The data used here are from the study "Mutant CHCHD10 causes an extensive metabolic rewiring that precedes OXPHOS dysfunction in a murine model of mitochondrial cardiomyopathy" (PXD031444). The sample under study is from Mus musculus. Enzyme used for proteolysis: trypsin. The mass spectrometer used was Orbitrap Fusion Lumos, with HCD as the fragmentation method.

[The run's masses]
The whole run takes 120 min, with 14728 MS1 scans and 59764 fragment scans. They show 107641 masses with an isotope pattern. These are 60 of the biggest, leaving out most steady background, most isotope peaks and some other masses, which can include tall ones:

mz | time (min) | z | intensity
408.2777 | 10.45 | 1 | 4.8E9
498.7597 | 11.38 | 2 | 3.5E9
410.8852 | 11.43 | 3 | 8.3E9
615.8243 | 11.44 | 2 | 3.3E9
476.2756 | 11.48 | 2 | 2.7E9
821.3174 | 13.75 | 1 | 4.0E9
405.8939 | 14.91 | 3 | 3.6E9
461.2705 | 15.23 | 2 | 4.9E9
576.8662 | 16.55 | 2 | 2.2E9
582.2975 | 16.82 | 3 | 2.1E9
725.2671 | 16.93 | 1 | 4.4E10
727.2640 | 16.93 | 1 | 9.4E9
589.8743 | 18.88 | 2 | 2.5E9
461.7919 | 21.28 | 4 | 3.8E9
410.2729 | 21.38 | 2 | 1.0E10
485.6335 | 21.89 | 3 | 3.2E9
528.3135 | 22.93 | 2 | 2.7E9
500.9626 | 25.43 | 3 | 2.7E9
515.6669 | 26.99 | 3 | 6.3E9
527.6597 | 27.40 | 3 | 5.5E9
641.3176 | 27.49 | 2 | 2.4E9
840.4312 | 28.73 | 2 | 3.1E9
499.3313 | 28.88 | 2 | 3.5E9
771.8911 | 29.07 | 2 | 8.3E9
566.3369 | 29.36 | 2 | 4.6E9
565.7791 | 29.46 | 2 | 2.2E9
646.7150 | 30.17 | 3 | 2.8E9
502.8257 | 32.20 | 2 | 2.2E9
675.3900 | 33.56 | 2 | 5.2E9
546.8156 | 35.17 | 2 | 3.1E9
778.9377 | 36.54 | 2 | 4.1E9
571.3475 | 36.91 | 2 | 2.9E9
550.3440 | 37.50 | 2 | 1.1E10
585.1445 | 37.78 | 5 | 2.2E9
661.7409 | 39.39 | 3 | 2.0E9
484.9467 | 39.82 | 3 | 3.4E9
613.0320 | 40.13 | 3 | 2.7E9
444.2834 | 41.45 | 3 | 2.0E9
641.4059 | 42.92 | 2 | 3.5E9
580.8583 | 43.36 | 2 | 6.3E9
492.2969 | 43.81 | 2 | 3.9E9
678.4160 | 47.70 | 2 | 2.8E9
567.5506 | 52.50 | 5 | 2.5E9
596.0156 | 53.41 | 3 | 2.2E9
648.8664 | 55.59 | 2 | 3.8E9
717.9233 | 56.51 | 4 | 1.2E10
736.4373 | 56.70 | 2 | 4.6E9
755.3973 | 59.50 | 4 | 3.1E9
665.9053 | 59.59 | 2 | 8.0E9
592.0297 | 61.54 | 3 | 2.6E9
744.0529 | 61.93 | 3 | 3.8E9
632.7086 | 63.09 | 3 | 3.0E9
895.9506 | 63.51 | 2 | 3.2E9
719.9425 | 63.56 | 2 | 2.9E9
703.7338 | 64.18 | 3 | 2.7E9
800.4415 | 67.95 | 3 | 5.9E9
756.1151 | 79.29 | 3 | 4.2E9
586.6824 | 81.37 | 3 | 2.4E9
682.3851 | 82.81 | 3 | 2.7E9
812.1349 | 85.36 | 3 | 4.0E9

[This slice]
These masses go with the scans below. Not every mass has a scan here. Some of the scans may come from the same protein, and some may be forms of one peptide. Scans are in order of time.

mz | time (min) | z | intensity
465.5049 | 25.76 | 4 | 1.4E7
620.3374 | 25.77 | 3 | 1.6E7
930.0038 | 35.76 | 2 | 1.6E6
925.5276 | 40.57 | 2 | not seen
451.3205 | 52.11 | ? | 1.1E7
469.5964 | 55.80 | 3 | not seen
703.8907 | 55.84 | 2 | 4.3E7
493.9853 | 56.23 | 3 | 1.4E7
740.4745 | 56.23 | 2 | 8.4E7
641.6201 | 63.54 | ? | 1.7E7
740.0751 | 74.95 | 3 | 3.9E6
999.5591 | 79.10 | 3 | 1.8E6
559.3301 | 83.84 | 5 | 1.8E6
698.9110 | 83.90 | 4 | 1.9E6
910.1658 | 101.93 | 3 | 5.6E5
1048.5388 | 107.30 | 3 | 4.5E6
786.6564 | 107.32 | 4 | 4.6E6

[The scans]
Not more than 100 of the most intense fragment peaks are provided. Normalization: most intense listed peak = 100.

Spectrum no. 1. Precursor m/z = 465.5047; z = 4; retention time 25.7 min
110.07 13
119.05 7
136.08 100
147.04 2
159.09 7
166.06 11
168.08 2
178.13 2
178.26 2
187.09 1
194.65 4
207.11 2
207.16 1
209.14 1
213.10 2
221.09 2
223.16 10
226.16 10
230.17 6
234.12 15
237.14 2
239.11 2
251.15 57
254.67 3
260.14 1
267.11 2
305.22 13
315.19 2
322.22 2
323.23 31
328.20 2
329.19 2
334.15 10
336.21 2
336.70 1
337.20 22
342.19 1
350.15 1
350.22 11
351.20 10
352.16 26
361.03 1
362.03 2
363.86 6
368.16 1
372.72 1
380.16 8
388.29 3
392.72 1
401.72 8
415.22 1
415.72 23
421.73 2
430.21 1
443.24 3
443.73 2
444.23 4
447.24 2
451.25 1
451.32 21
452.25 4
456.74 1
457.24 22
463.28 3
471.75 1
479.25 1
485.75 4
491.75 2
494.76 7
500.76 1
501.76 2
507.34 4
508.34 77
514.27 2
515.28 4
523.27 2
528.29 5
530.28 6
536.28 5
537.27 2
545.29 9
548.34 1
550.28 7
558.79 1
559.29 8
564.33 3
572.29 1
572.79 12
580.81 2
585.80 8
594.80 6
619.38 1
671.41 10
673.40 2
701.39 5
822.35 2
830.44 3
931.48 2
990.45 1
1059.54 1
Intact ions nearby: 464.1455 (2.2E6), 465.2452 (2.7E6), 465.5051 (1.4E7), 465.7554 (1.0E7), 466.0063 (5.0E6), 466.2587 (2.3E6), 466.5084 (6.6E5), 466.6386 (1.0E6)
Fragment annotation:
m/z 110.07: imm. H
m/z 136.08: imm. Y
m/z 159.09: imm. W
m/z 221.09: internal YG
m/z 226.16: y1++
m/z 239.11: internal TH
m/z 254.67: y2++
m/z 267.11: internal HE
m/z 305.22: whole tag
m/z 336.21: y3++
m/z 342.19: b4-H2O++
m/z 350.15: internal THE-H2O
m/z 351.20: b4++
m/z 368.16: internal THE
m/z 415.72: b5++
m/z 451.32: y1
m/z 457.24: b6-H2O++
m/z 463.28: b2
m/z 508.34: y2
m/z 550.28: b7-H2O++
m/z 559.29: b7++
m/z 564.33: b3
m/z 585.80: b8-H2O++
m/z 594.80: b8++
m/z 671.41: y3
m/z 673.40: a4
m/z 701.39: b4
m/z 830.44: b5
m/z 931.48: b6
Leading candidate: (tmtpro)-ASTHETWAYGK(tmtpro)
Assignment confidence: high, 99%
Close rivals: nothing close

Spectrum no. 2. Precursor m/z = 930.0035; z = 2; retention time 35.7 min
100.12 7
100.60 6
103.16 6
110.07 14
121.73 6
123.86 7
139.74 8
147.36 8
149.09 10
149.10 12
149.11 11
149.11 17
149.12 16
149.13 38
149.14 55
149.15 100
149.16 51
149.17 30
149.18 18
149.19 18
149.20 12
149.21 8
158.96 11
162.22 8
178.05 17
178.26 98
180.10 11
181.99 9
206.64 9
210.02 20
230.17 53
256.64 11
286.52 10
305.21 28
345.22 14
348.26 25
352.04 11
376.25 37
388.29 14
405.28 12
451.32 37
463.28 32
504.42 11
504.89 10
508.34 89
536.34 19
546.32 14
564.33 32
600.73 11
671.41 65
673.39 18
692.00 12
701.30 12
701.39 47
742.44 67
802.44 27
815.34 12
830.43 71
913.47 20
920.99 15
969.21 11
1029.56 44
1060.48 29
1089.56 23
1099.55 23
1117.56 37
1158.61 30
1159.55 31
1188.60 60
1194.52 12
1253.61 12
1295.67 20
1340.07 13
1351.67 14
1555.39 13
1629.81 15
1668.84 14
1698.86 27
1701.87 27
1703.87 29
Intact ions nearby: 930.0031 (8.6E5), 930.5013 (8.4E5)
Same neutral mass as scan 1, at another charge, but 10 min later. Recurring here: scan 1's b2, b3, b4, b5, y1, y2 and y3.
Fragment annotation:
m/z 110.07: imm. H
m/z 305.21: whole tag
m/z 348.26: a1
m/z 376.25: b1
m/z 451.32: y1
m/z 463.28: b2
m/z 508.34: y2
m/z 536.34: a3
m/z 546.32: b3-H2O
m/z 564.33: b3
m/z 671.41: y3
m/z 673.39: a4
m/z 701.39: b4
m/z 742.44: y4
m/z 802.44: a5
m/z 830.43: b5
m/z 913.47: b6-H2O
m/z 920.99: precursor-H2O++
m/z 1029.56: y6
m/z 1089.56: a7
m/z 1099.55: b7-H2O
m/z 1117.56: b7
m/z 1158.61: y7
m/z 1188.60: b8
m/z 1295.67: y8
m/z 1351.67: b9
Leading candidate: (tmtpro)-ASTHETWAYGK(tmtpro)
Assignment confidence: high, 99%
Close rivals: nothing close

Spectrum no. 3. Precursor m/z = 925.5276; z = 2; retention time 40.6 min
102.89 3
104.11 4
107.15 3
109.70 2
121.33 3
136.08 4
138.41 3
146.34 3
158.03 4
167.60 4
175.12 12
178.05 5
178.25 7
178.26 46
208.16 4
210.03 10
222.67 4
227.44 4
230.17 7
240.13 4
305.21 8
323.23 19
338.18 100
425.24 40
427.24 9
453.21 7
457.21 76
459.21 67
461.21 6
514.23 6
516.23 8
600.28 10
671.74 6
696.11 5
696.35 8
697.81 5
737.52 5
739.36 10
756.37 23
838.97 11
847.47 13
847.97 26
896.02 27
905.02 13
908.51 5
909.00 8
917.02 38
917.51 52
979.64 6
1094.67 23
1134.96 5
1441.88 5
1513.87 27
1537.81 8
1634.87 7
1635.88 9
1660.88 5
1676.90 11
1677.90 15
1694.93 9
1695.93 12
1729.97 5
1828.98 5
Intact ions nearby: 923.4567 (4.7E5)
Fragment annotation:
m/z 136.08: imm. Y
m/z 175.12: y1
m/z 305.21: whole tag
m/z 338.18: y2
m/z 453.21: y3
m/z 737.52: b1
m/z 739.36: y5-NH3
m/z 756.37: y5
m/z 917.02: precursor-NH3++
m/z 979.64: b3
m/z 1094.67: b4
Leading candidate: (tmtpro)-K(tmtpro)LEDFRDYR
Assignment confidence: high, 99%
Close rivals: nothing close

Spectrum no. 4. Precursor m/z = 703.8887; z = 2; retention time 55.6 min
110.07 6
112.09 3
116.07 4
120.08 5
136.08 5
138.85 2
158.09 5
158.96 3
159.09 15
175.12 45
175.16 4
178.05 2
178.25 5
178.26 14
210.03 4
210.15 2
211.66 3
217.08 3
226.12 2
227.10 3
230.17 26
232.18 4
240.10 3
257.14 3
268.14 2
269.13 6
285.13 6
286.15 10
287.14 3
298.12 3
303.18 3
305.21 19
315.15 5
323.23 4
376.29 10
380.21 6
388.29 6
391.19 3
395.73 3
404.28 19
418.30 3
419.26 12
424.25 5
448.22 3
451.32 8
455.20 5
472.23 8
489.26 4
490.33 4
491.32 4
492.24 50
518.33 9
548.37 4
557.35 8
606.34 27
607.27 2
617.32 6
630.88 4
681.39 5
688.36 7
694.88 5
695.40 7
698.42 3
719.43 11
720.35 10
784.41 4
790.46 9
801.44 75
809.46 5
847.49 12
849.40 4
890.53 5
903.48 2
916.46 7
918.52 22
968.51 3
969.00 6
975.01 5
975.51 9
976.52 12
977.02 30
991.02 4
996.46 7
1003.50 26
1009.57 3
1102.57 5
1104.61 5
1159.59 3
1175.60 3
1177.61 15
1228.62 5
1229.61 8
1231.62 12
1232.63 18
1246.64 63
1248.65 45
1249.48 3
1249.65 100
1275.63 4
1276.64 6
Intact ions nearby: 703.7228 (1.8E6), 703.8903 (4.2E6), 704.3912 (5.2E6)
Fragment annotation:
m/z 112.09: imm. R-NH3
m/z 158.09: y1-NH3
m/z 159.09: imm. W
m/z 175.12: y1
m/z 286.15: y2-NH3
m/z 303.18: y2
m/z 305.21: whole tag
m/z 315.15: internal GAW
m/z 376.29: a1
m/z 404.28: b1
m/z 472.23: y3-NH3
m/z 489.26: y3
m/z 491.32: b2
m/z 606.34: b3
m/z 617.32: y5
m/z 688.36: y6
m/z 694.88: precursor-H2O++
m/z 719.43: b4
m/z 784.41: y7-NH3
m/z 790.46: b5
m/z 801.44: y7
m/z 847.49: b6
m/z 890.53: a7
m/z 916.46: y8
m/z 918.52: b7
m/z 1003.50: y9
m/z 1104.61: b8
Leading candidate: (tmtpro)-VSDIAGAWQR
Assignment confidence: high, 99%
Close rivals: nothing close

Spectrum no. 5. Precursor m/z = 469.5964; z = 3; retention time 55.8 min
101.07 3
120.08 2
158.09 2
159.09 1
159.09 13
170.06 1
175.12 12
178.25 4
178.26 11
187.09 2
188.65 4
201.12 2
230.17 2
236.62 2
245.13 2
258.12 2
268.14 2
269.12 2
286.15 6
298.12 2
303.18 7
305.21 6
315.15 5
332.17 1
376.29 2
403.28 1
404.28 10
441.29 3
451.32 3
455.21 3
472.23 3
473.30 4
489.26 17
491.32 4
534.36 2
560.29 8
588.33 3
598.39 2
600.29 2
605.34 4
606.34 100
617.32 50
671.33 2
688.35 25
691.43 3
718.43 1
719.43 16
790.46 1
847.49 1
The same neutral mass as scan 4, in a different charge state and at about the same time. Recurring here: that scan's b4, b5, b6, y1, y2, y3, y5 and y6.
Fragment annotation:
m/z 101.07: imm. Q
m/z 158.09: y1-NH3
m/z 159.09: imm. W
m/z 175.12: y1
m/z 236.62: y3-NH3++
m/z 245.13: y3++
m/z 258.12: internal AW
m/z 286.15: y2-NH3
m/z 303.18: y2
m/z 305.21: whole tag
m/z 315.15: internal WQ
m/z 376.29: a1
m/z 404.28: b1
m/z 472.23: y3-NH3
m/z 473.30: b2-H2O
m/z 489.26: y3
m/z 491.32: b2
m/z 560.29: y4
m/z 588.33: b3-H2O
m/z 600.29: y5-NH3
m/z 606.34: b3
m/z 617.32: y5
m/z 671.33: y6-NH3
m/z 688.35: y6
m/z 691.43: a4
m/z 719.43: b4
m/z 790.46: b5
m/z 847.49: b6
Leading candidate: (tmtpro)-VSDIAGAWQR
Assignment confidence: high, 99%
Close rivals: nothing close

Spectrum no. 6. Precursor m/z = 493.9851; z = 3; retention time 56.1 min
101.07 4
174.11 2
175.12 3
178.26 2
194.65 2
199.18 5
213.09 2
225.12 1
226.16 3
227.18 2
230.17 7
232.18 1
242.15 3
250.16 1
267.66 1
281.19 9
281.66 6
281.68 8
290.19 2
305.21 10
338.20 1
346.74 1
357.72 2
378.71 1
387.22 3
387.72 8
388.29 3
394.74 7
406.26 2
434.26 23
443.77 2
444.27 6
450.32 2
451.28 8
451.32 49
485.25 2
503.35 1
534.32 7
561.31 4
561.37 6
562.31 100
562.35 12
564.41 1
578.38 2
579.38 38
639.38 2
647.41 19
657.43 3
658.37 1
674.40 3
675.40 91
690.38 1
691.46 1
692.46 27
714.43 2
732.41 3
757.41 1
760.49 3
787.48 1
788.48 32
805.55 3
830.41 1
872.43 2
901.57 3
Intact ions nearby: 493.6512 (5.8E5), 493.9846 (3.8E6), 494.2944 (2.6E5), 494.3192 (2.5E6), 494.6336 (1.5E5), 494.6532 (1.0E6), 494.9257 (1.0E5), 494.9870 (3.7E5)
Fragment annotation:
m/z 101.07: imm. Q
m/z 199.18: internal IL-CO
m/z 226.16: y1++
m/z 227.18: internal IL
m/z 242.15: internal QI
m/z 281.68: y2-NH3++
m/z 290.19: y2++
m/z 305.21: whole tag
m/z 346.74: y3++
m/z 406.26: a1
m/z 434.26: b1
m/z 451.32: y1
m/z 534.32: a2
m/z 561.37: y2-H2O
m/z 562.31: b2
m/z 562.35: y2-NH3
m/z 579.38: y2
m/z 647.41: a3
m/z 658.37: b3-NH3
m/z 675.40: b3
m/z 692.46: y3
m/z 760.49: a4
m/z 788.48: b4
m/z 805.55: y4
m/z 901.57: b5
Leading candidate: (tmtpro)-EQILLQK(tmtpro)
Assignment confidence: high, 99%
Close rivals: nothing close

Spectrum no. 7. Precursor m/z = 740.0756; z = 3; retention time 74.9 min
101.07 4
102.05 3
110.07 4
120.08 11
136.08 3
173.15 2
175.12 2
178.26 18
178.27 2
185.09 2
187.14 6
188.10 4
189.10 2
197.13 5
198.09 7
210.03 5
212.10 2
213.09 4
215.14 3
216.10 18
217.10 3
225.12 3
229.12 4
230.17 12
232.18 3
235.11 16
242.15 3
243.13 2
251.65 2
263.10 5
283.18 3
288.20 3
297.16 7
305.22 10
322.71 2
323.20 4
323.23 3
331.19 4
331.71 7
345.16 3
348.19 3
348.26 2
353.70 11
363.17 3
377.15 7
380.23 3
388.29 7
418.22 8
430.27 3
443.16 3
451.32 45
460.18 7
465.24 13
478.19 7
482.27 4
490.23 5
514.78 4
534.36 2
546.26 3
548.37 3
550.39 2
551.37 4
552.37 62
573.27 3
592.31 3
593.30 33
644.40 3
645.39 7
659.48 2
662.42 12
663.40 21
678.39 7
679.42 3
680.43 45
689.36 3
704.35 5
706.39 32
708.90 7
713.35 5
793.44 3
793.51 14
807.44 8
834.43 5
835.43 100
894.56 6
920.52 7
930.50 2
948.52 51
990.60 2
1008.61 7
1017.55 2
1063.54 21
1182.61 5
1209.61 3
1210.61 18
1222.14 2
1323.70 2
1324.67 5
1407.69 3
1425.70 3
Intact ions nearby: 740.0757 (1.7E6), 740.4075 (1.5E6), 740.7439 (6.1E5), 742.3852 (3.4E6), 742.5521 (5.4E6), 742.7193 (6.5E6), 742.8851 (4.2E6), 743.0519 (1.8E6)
Fragment annotation:
m/z 101.07: imm. Q
m/z 102.05: imm. E
m/z 120.08: imm. F
m/z 187.14: internal TL-CO
m/z 188.10: internal NT-CO
m/z 197.13: internal TL-H2O
m/z 198.09: internal NT-H2O
m/z 215.14: internal TL
m/z 216.10: internal NT
m/z 225.12: internal LE-H2O
m/z 229.12: internal IN(deam)
m/z 235.11: internal N(deam)F-CO
m/z 242.15: internal QL
m/z 243.13: internal LE
m/z 263.10: internal N(deam)F
m/z 305.22: whole tag
m/z 331.71: y3-H2O++
m/z 345.16: internal FNT-H2O
m/z 363.17: internal FNT
m/z 377.15: internal N(deam)FN
m/z 451.32: y1
m/z 465.24: b1
m/z 478.19: internal N(deam)FNT
m/z 490.23: internal IN(deam)FN
m/z 534.36: y2-H2O
m/z 552.37: y2
m/z 593.30: b2
m/z 662.42: y3-H2O
m/z 663.40: y3-NH3
m/z 678.39: a3
m/z 680.43: y3
m/z 689.36: b3-NH3
m/z 706.39: b3
m/z 793.51: y4
m/z 807.44: a4
m/z 835.43: b4
m/z 894.56: y5
m/z 920.52: a5
m/z 930.50: b5-H2O
m/z 948.52: b5
m/z 990.60: y6-H2O
m/z 1008.61: y6
m/z 1063.54: b6
m/z 1182.61: a7
m/z 1210.61: b7
m/z 1407.69: b9-H2O
m/z 1425.70: b9
Leading candidate: (tmtpro)-C(cam)QLEIN(deam)FNTLQTK(tmtpro)
Assignment confidence: high, 99%
Close rivals: nothing close

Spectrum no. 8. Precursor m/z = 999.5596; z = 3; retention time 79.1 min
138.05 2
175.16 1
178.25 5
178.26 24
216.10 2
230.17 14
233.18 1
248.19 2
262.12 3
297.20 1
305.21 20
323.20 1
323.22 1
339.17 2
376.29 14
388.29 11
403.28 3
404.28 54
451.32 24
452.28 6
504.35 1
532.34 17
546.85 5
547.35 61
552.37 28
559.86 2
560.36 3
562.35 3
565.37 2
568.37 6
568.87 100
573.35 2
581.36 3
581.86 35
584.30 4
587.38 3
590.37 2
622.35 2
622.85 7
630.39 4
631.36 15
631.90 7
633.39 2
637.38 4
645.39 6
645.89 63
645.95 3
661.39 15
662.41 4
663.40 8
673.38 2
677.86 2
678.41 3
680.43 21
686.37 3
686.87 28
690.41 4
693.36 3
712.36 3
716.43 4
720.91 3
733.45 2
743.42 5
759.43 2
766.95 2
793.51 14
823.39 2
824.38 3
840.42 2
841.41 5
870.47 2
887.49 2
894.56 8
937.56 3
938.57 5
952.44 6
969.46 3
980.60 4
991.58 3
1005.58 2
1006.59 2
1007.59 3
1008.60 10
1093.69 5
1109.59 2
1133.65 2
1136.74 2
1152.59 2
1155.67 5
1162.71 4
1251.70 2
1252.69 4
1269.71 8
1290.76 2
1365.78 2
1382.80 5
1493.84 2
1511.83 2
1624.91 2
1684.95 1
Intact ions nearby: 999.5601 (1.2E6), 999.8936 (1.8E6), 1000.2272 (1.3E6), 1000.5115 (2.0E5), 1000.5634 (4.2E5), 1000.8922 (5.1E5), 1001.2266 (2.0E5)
Compared with scan 7, the neutral mass is about 778.45 Da heavier. Recurring here: that scan's y1, y2, y3, y4, y5 and y6.
Fragment annotation:
m/z 216.10: internal NT
m/z 262.12: internal NF
m/z 305.21: whole tag
m/z 376.29: a1
m/z 404.28: b1
m/z 451.32: y1
m/z 504.35: a2
m/z 532.34: b2
m/z 547.35: b4++
m/z 552.37: y2
m/z 562.35: internal EK(tmtpro)
m/z 584.30: internal K(tmtpro)C(triox)
m/z 622.85: b5++
m/z 633.39: a3
m/z 661.39: b3
m/z 662.41: y3-H2O
m/z 663.40: y3-NH3
m/z 677.86: b6-H2O++
m/z 680.43: y3
m/z 686.87: b6++
m/z 690.41: internal QEK(tmtpro)
m/z 712.36: internal K(tmtpro)C(triox)Q
m/z 743.42: b7++
m/z 793.51: y4
m/z 841.41: internal QEK(tmtpro)C(triox)
m/z 894.56: y5
m/z 991.58: y6-NH3
m/z 1008.60: y6
m/z 1093.69: b4
m/z 1155.67: y7
m/z 1251.70: y8-H2O
m/z 1252.69: y8-NH3
m/z 1269.71: y8
m/z 1365.78: y9-NH3
m/z 1382.80: y9
m/z 1493.84: y10-H2O
m/z 1511.83: y10
m/z 1624.91: y11
Leading candidate: (tmtpro)-VQEK(tmtpro)C(triox)QLEINFNTLQTK(tmtpro)
Assignment confidence: fairly high, 90%
Close rivals: nothing close

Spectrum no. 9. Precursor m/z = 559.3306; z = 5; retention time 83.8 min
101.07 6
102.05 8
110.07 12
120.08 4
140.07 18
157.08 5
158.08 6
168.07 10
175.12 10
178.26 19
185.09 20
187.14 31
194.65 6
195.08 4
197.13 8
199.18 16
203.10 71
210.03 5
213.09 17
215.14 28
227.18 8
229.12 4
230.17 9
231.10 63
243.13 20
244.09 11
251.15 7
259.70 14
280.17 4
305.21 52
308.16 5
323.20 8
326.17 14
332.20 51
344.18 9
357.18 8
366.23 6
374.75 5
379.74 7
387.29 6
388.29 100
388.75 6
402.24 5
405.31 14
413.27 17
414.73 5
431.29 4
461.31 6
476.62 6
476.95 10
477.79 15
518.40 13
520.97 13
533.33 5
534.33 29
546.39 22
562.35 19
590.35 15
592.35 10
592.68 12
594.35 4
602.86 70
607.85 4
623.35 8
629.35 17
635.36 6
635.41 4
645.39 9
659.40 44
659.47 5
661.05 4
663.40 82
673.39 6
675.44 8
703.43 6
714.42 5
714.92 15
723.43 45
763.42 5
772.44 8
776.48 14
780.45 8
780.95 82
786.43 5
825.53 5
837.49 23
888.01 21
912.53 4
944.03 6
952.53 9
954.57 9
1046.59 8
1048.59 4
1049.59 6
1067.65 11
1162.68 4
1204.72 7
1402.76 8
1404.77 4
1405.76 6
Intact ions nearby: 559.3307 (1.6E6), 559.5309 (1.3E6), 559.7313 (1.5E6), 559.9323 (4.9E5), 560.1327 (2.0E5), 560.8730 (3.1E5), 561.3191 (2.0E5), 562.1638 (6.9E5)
Fragment annotation:
m/z 101.07: imm. Q
m/z 102.05: imm. E
m/z 110.07: imm. H
m/z 120.08: imm. F
m/z 175.12: y1
m/z 187.14: internal TI-CO
m/z 197.13: internal TI-H2O
m/z 199.18: internal LL-CO
m/z 203.10: a2
m/z 213.09: b2-H2O
m/z 215.14: internal TI
m/z 227.18: internal LL
m/z 229.12: internal ID
m/z 231.10: b2
m/z 243.13: internal LE
m/z 244.09: internal DQ
m/z 251.15: internal LH
m/z 305.21: whole tag
m/z 323.20: b3-H2O++
m/z 326.17: internal LET-H2O
m/z 332.20: b3++
m/z 344.18: internal LET
m/z 357.18: internal IDQ
m/z 379.74: b4-H2O++
m/z 388.75: b4++
m/z 402.24: y7+++
m/z 413.27: y4++
m/z 477.79: y5++
m/z 518.40: internal K(tmtpro)L-CO
m/z 520.97: y10+++
m/z 534.33: y6++
m/z 546.39: internal K(tmtpro)L
m/z 562.35: internal EK(tmtpro)
m/z 592.35: y12+++
m/z 592.68: y12+++ iso1
m/z 594.35: y7-NH3++
m/z 602.86: y7++
m/z 635.36: y13+++
m/z 635.41: a3
m/z 645.39: b3-H2O
m/z 659.40: y8++
m/z 659.47: internal K(tmtpro)LL
m/z 663.40: b3
m/z 675.44: internal EK(tmtpro)L
m/z 714.42: y9-H2O++
m/z 714.92: y9-NH3++
m/z 723.43: y9++
m/z 772.44: y10-NH3++
m/z 776.48: b4
m/z 780.95: y10++
m/z 825.53: y4
m/z 837.49: y11++
m/z 888.01: y12++
m/z 944.03: y13-NH3++
m/z 952.53: y13++
m/z 954.57: y5
m/z 1067.65: y6
m/z 1204.72: y7
Leading candidate: TEK(tmtpro)LLETIDQLHLEFAK(tmtpro)R
Assignment confidence: high, 99%
Close rivals: nothing close

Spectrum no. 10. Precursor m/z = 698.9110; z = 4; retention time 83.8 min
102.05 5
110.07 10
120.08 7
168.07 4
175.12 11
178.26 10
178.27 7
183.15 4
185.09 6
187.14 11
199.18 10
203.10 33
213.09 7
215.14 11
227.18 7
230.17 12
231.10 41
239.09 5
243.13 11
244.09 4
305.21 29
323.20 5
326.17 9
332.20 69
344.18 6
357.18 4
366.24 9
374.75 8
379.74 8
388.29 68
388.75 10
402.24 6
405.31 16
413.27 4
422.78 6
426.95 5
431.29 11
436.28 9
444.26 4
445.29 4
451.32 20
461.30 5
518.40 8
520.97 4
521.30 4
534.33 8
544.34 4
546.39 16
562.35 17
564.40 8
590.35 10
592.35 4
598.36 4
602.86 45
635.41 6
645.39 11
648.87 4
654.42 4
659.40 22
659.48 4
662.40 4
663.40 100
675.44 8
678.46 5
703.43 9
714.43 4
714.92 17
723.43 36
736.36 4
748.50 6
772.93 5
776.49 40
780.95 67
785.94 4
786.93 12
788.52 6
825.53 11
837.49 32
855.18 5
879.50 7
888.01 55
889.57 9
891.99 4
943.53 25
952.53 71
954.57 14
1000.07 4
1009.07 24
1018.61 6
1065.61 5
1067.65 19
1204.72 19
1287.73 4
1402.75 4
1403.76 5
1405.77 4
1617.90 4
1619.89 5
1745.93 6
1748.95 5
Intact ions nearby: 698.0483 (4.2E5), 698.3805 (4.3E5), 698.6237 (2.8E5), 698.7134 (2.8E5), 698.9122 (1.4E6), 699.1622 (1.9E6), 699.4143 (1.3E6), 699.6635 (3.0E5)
The same neutral mass as scan 9, at another charge and at about the same time. Shared peaks include scan 9's y7+++, y8++, y9++, y10++, y10+++, y11++, y12++ and y13++.
Fragment annotation:
m/z 102.05: imm. E
m/z 110.07: imm. H
m/z 120.08: imm. F
m/z 175.12: y1
m/z 187.14: internal TI-CO
m/z 199.18: internal LL-CO
m/z 203.10: a2
m/z 213.09: b2-H2O
m/z 215.14: internal TI
m/z 227.18: internal LL
m/z 231.10: b2
m/z 243.13: internal LE
m/z 244.09: internal DQ
m/z 305.21: whole tag
m/z 323.20: b3-H2O++
m/z 326.17: internal LET-H2O
m/z 332.20: b3++
m/z 344.18: internal LET
m/z 357.18: internal IDQ
m/z 379.74: b4-H2O++
m/z 388.75: b4++
m/z 402.24: y7+++
m/z 413.27: y4++
m/z 436.28: b5-H2O++
m/z 445.29: b5++
m/z 518.40: internal K(tmtpro)L-CO
m/z 520.97: y10+++
m/z 521.30: y10+++ iso1
m/z 534.33: y6++
m/z 544.34: internal EK(tmtpro)-H2O
m/z 546.39: internal K(tmtpro)L
m/z 562.35: internal EK(tmtpro)
m/z 602.86: y7++
m/z 635.41: a3
m/z 645.39: b3-H2O
m/z 659.40: y8++
m/z 659.48: internal K(tmtpro)LL
m/z 663.40: b3
m/z 675.44: internal EK(tmtpro)L
m/z 678.46: y3
m/z 714.43: y9-H2O++
m/z 714.92: y9-NH3++
m/z 723.43: y9++
m/z 776.49: b4
m/z 780.95: y10++
m/z 788.52: internal EK(tmtpro)LL
m/z 825.53: y4
m/z 837.49: y11++
m/z 879.50: y12-NH3++
m/z 888.01: y12++
m/z 889.57: b5
m/z 943.53: y13-H2O++
m/z 952.53: y13++
m/z 954.57: y5
m/z 1000.07: y14-H2O++
m/z 1009.07: y14++
m/z 1018.61: b6
m/z 1065.61: y15++
m/z 1067.65: y6
m/z 1204.72: y7
Leading candidate: TEK(tmtpro)LLETIDQLHLEFAK(tmtpro)R
Assignment confidence: high, 99%
Close rivals: nothing close

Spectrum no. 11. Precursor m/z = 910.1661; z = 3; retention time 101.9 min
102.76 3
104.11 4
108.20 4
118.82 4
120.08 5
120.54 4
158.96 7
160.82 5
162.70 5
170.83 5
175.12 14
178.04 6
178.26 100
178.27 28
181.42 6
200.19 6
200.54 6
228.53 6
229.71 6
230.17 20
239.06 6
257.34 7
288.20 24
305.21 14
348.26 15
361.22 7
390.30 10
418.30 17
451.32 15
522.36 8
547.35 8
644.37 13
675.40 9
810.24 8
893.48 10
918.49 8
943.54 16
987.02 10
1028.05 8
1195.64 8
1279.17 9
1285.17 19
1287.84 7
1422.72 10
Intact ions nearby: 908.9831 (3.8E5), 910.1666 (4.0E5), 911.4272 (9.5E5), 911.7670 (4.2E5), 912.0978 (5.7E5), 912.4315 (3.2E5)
Fragment annotation:
m/z 175.12: y1
m/z 288.20: y2
m/z 305.21: whole tag
m/z 390.30: a1
m/z 418.30: b1
m/z 547.35: b2
m/z 644.37: y5
m/z 675.40: b3
m/z 893.48: b10++
m/z 943.54: y7
Leading candidate: (tmtpro)-LEQAEK(tmtpro)GYEEWLLNEIR
Assignment confidence: fairly high, 90%
Close rivals: nothing close

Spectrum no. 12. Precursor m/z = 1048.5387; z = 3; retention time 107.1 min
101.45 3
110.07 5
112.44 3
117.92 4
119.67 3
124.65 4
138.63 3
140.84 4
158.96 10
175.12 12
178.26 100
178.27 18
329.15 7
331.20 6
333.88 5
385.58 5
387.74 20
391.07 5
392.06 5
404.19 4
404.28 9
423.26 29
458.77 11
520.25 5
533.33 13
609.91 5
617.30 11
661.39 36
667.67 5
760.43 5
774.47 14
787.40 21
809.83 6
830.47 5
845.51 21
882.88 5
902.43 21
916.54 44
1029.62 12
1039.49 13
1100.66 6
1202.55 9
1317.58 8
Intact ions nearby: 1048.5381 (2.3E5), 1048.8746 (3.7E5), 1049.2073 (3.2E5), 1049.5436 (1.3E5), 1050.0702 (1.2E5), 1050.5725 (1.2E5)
Fragment annotation:
m/z 110.07: imm. H
m/z 175.12: y1
m/z 329.15: internal AQE
m/z 404.19: y3
m/z 404.28: b1
m/z 520.25: y9++
m/z 533.33: b2
m/z 617.30: y5
m/z 661.39: b3
m/z 774.47: b4
m/z 787.40: y7
m/z 845.51: b5
m/z 902.43: y8
m/z 916.54: b6
m/z 1029.62: b7
m/z 1039.49: y9
m/z 1100.66: b8
m/z 1202.55: y10
m/z 1317.58: y11
Leading candidate: (tmtpro)-VEQIAAIAQELNELDYHDAVNVNDR
Assignment confidence: high, 99%
Close rivals: nothing close

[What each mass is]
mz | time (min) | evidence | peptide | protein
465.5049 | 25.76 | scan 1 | (tmtpro)-ASTHETWAYGK(tmtpro) | Actn2
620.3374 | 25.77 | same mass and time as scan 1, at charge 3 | (tmtpro)-ASTHETWAYGK(tmtpro) | Actn2
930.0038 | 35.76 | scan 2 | (tmtpro)-ASTHETWAYGK(tmtpro) | Actn2
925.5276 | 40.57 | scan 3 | (tmtpro)-K(tmtpro)LEDFRDYR | Actn2 (or a close relative)
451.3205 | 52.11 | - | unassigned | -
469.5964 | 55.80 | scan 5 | (tmtpro)-VSDIAGAWQR | Actn2
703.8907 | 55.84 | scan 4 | (tmtpro)-VSDIAGAWQR | Actn2
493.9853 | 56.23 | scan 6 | (tmtpro)-EQILLQK(tmtpro) | Actn2
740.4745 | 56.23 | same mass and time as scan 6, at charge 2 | (tmtpro)-EQILLQK(tmtpro) | Actn2
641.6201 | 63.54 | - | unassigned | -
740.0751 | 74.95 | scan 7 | (tmtpro)-C(cam)QLEIN(deam)FNTLQTK(tmtpro) | Actn2 (or a close relative)
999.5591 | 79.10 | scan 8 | (tmtpro)-VQEK(tmtpro)C(triox)QLEINFNTLQTK(tmtpro) | Actn2 (or a close relative)
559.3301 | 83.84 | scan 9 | TEK(tmtpro)LLETIDQLHLEFAK(tmtpro)R | Actn2
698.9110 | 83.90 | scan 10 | TEK(tmtpro)LLETIDQLHLEFAK(tmtpro)R | Actn2
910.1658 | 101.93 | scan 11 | (tmtpro)-LEQAEK(tmtpro)GYEEWLLNEIR | Actn2 (or a close relative)
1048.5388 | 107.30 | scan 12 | (tmtpro)-VEQIAAIAQELNELDYHDAVNVNDR | Actn2
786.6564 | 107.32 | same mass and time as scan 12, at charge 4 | (tmtpro)-VEQIAAIAQELNELDYHDAVNVNDR | Actn2

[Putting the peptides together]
- Scans 1, 2, 3, 4, 5, 6, 7, 8, 9, 10, 11 and 12: 9 peptides of Alpha-actinin-2 (Actn2, Q9JI91). These scans cover residues 319-327, 335-351, 368-394, 410-427, 458-482 and 507-524 of its 894 residues. 4 of the peptides could also come from a close relative.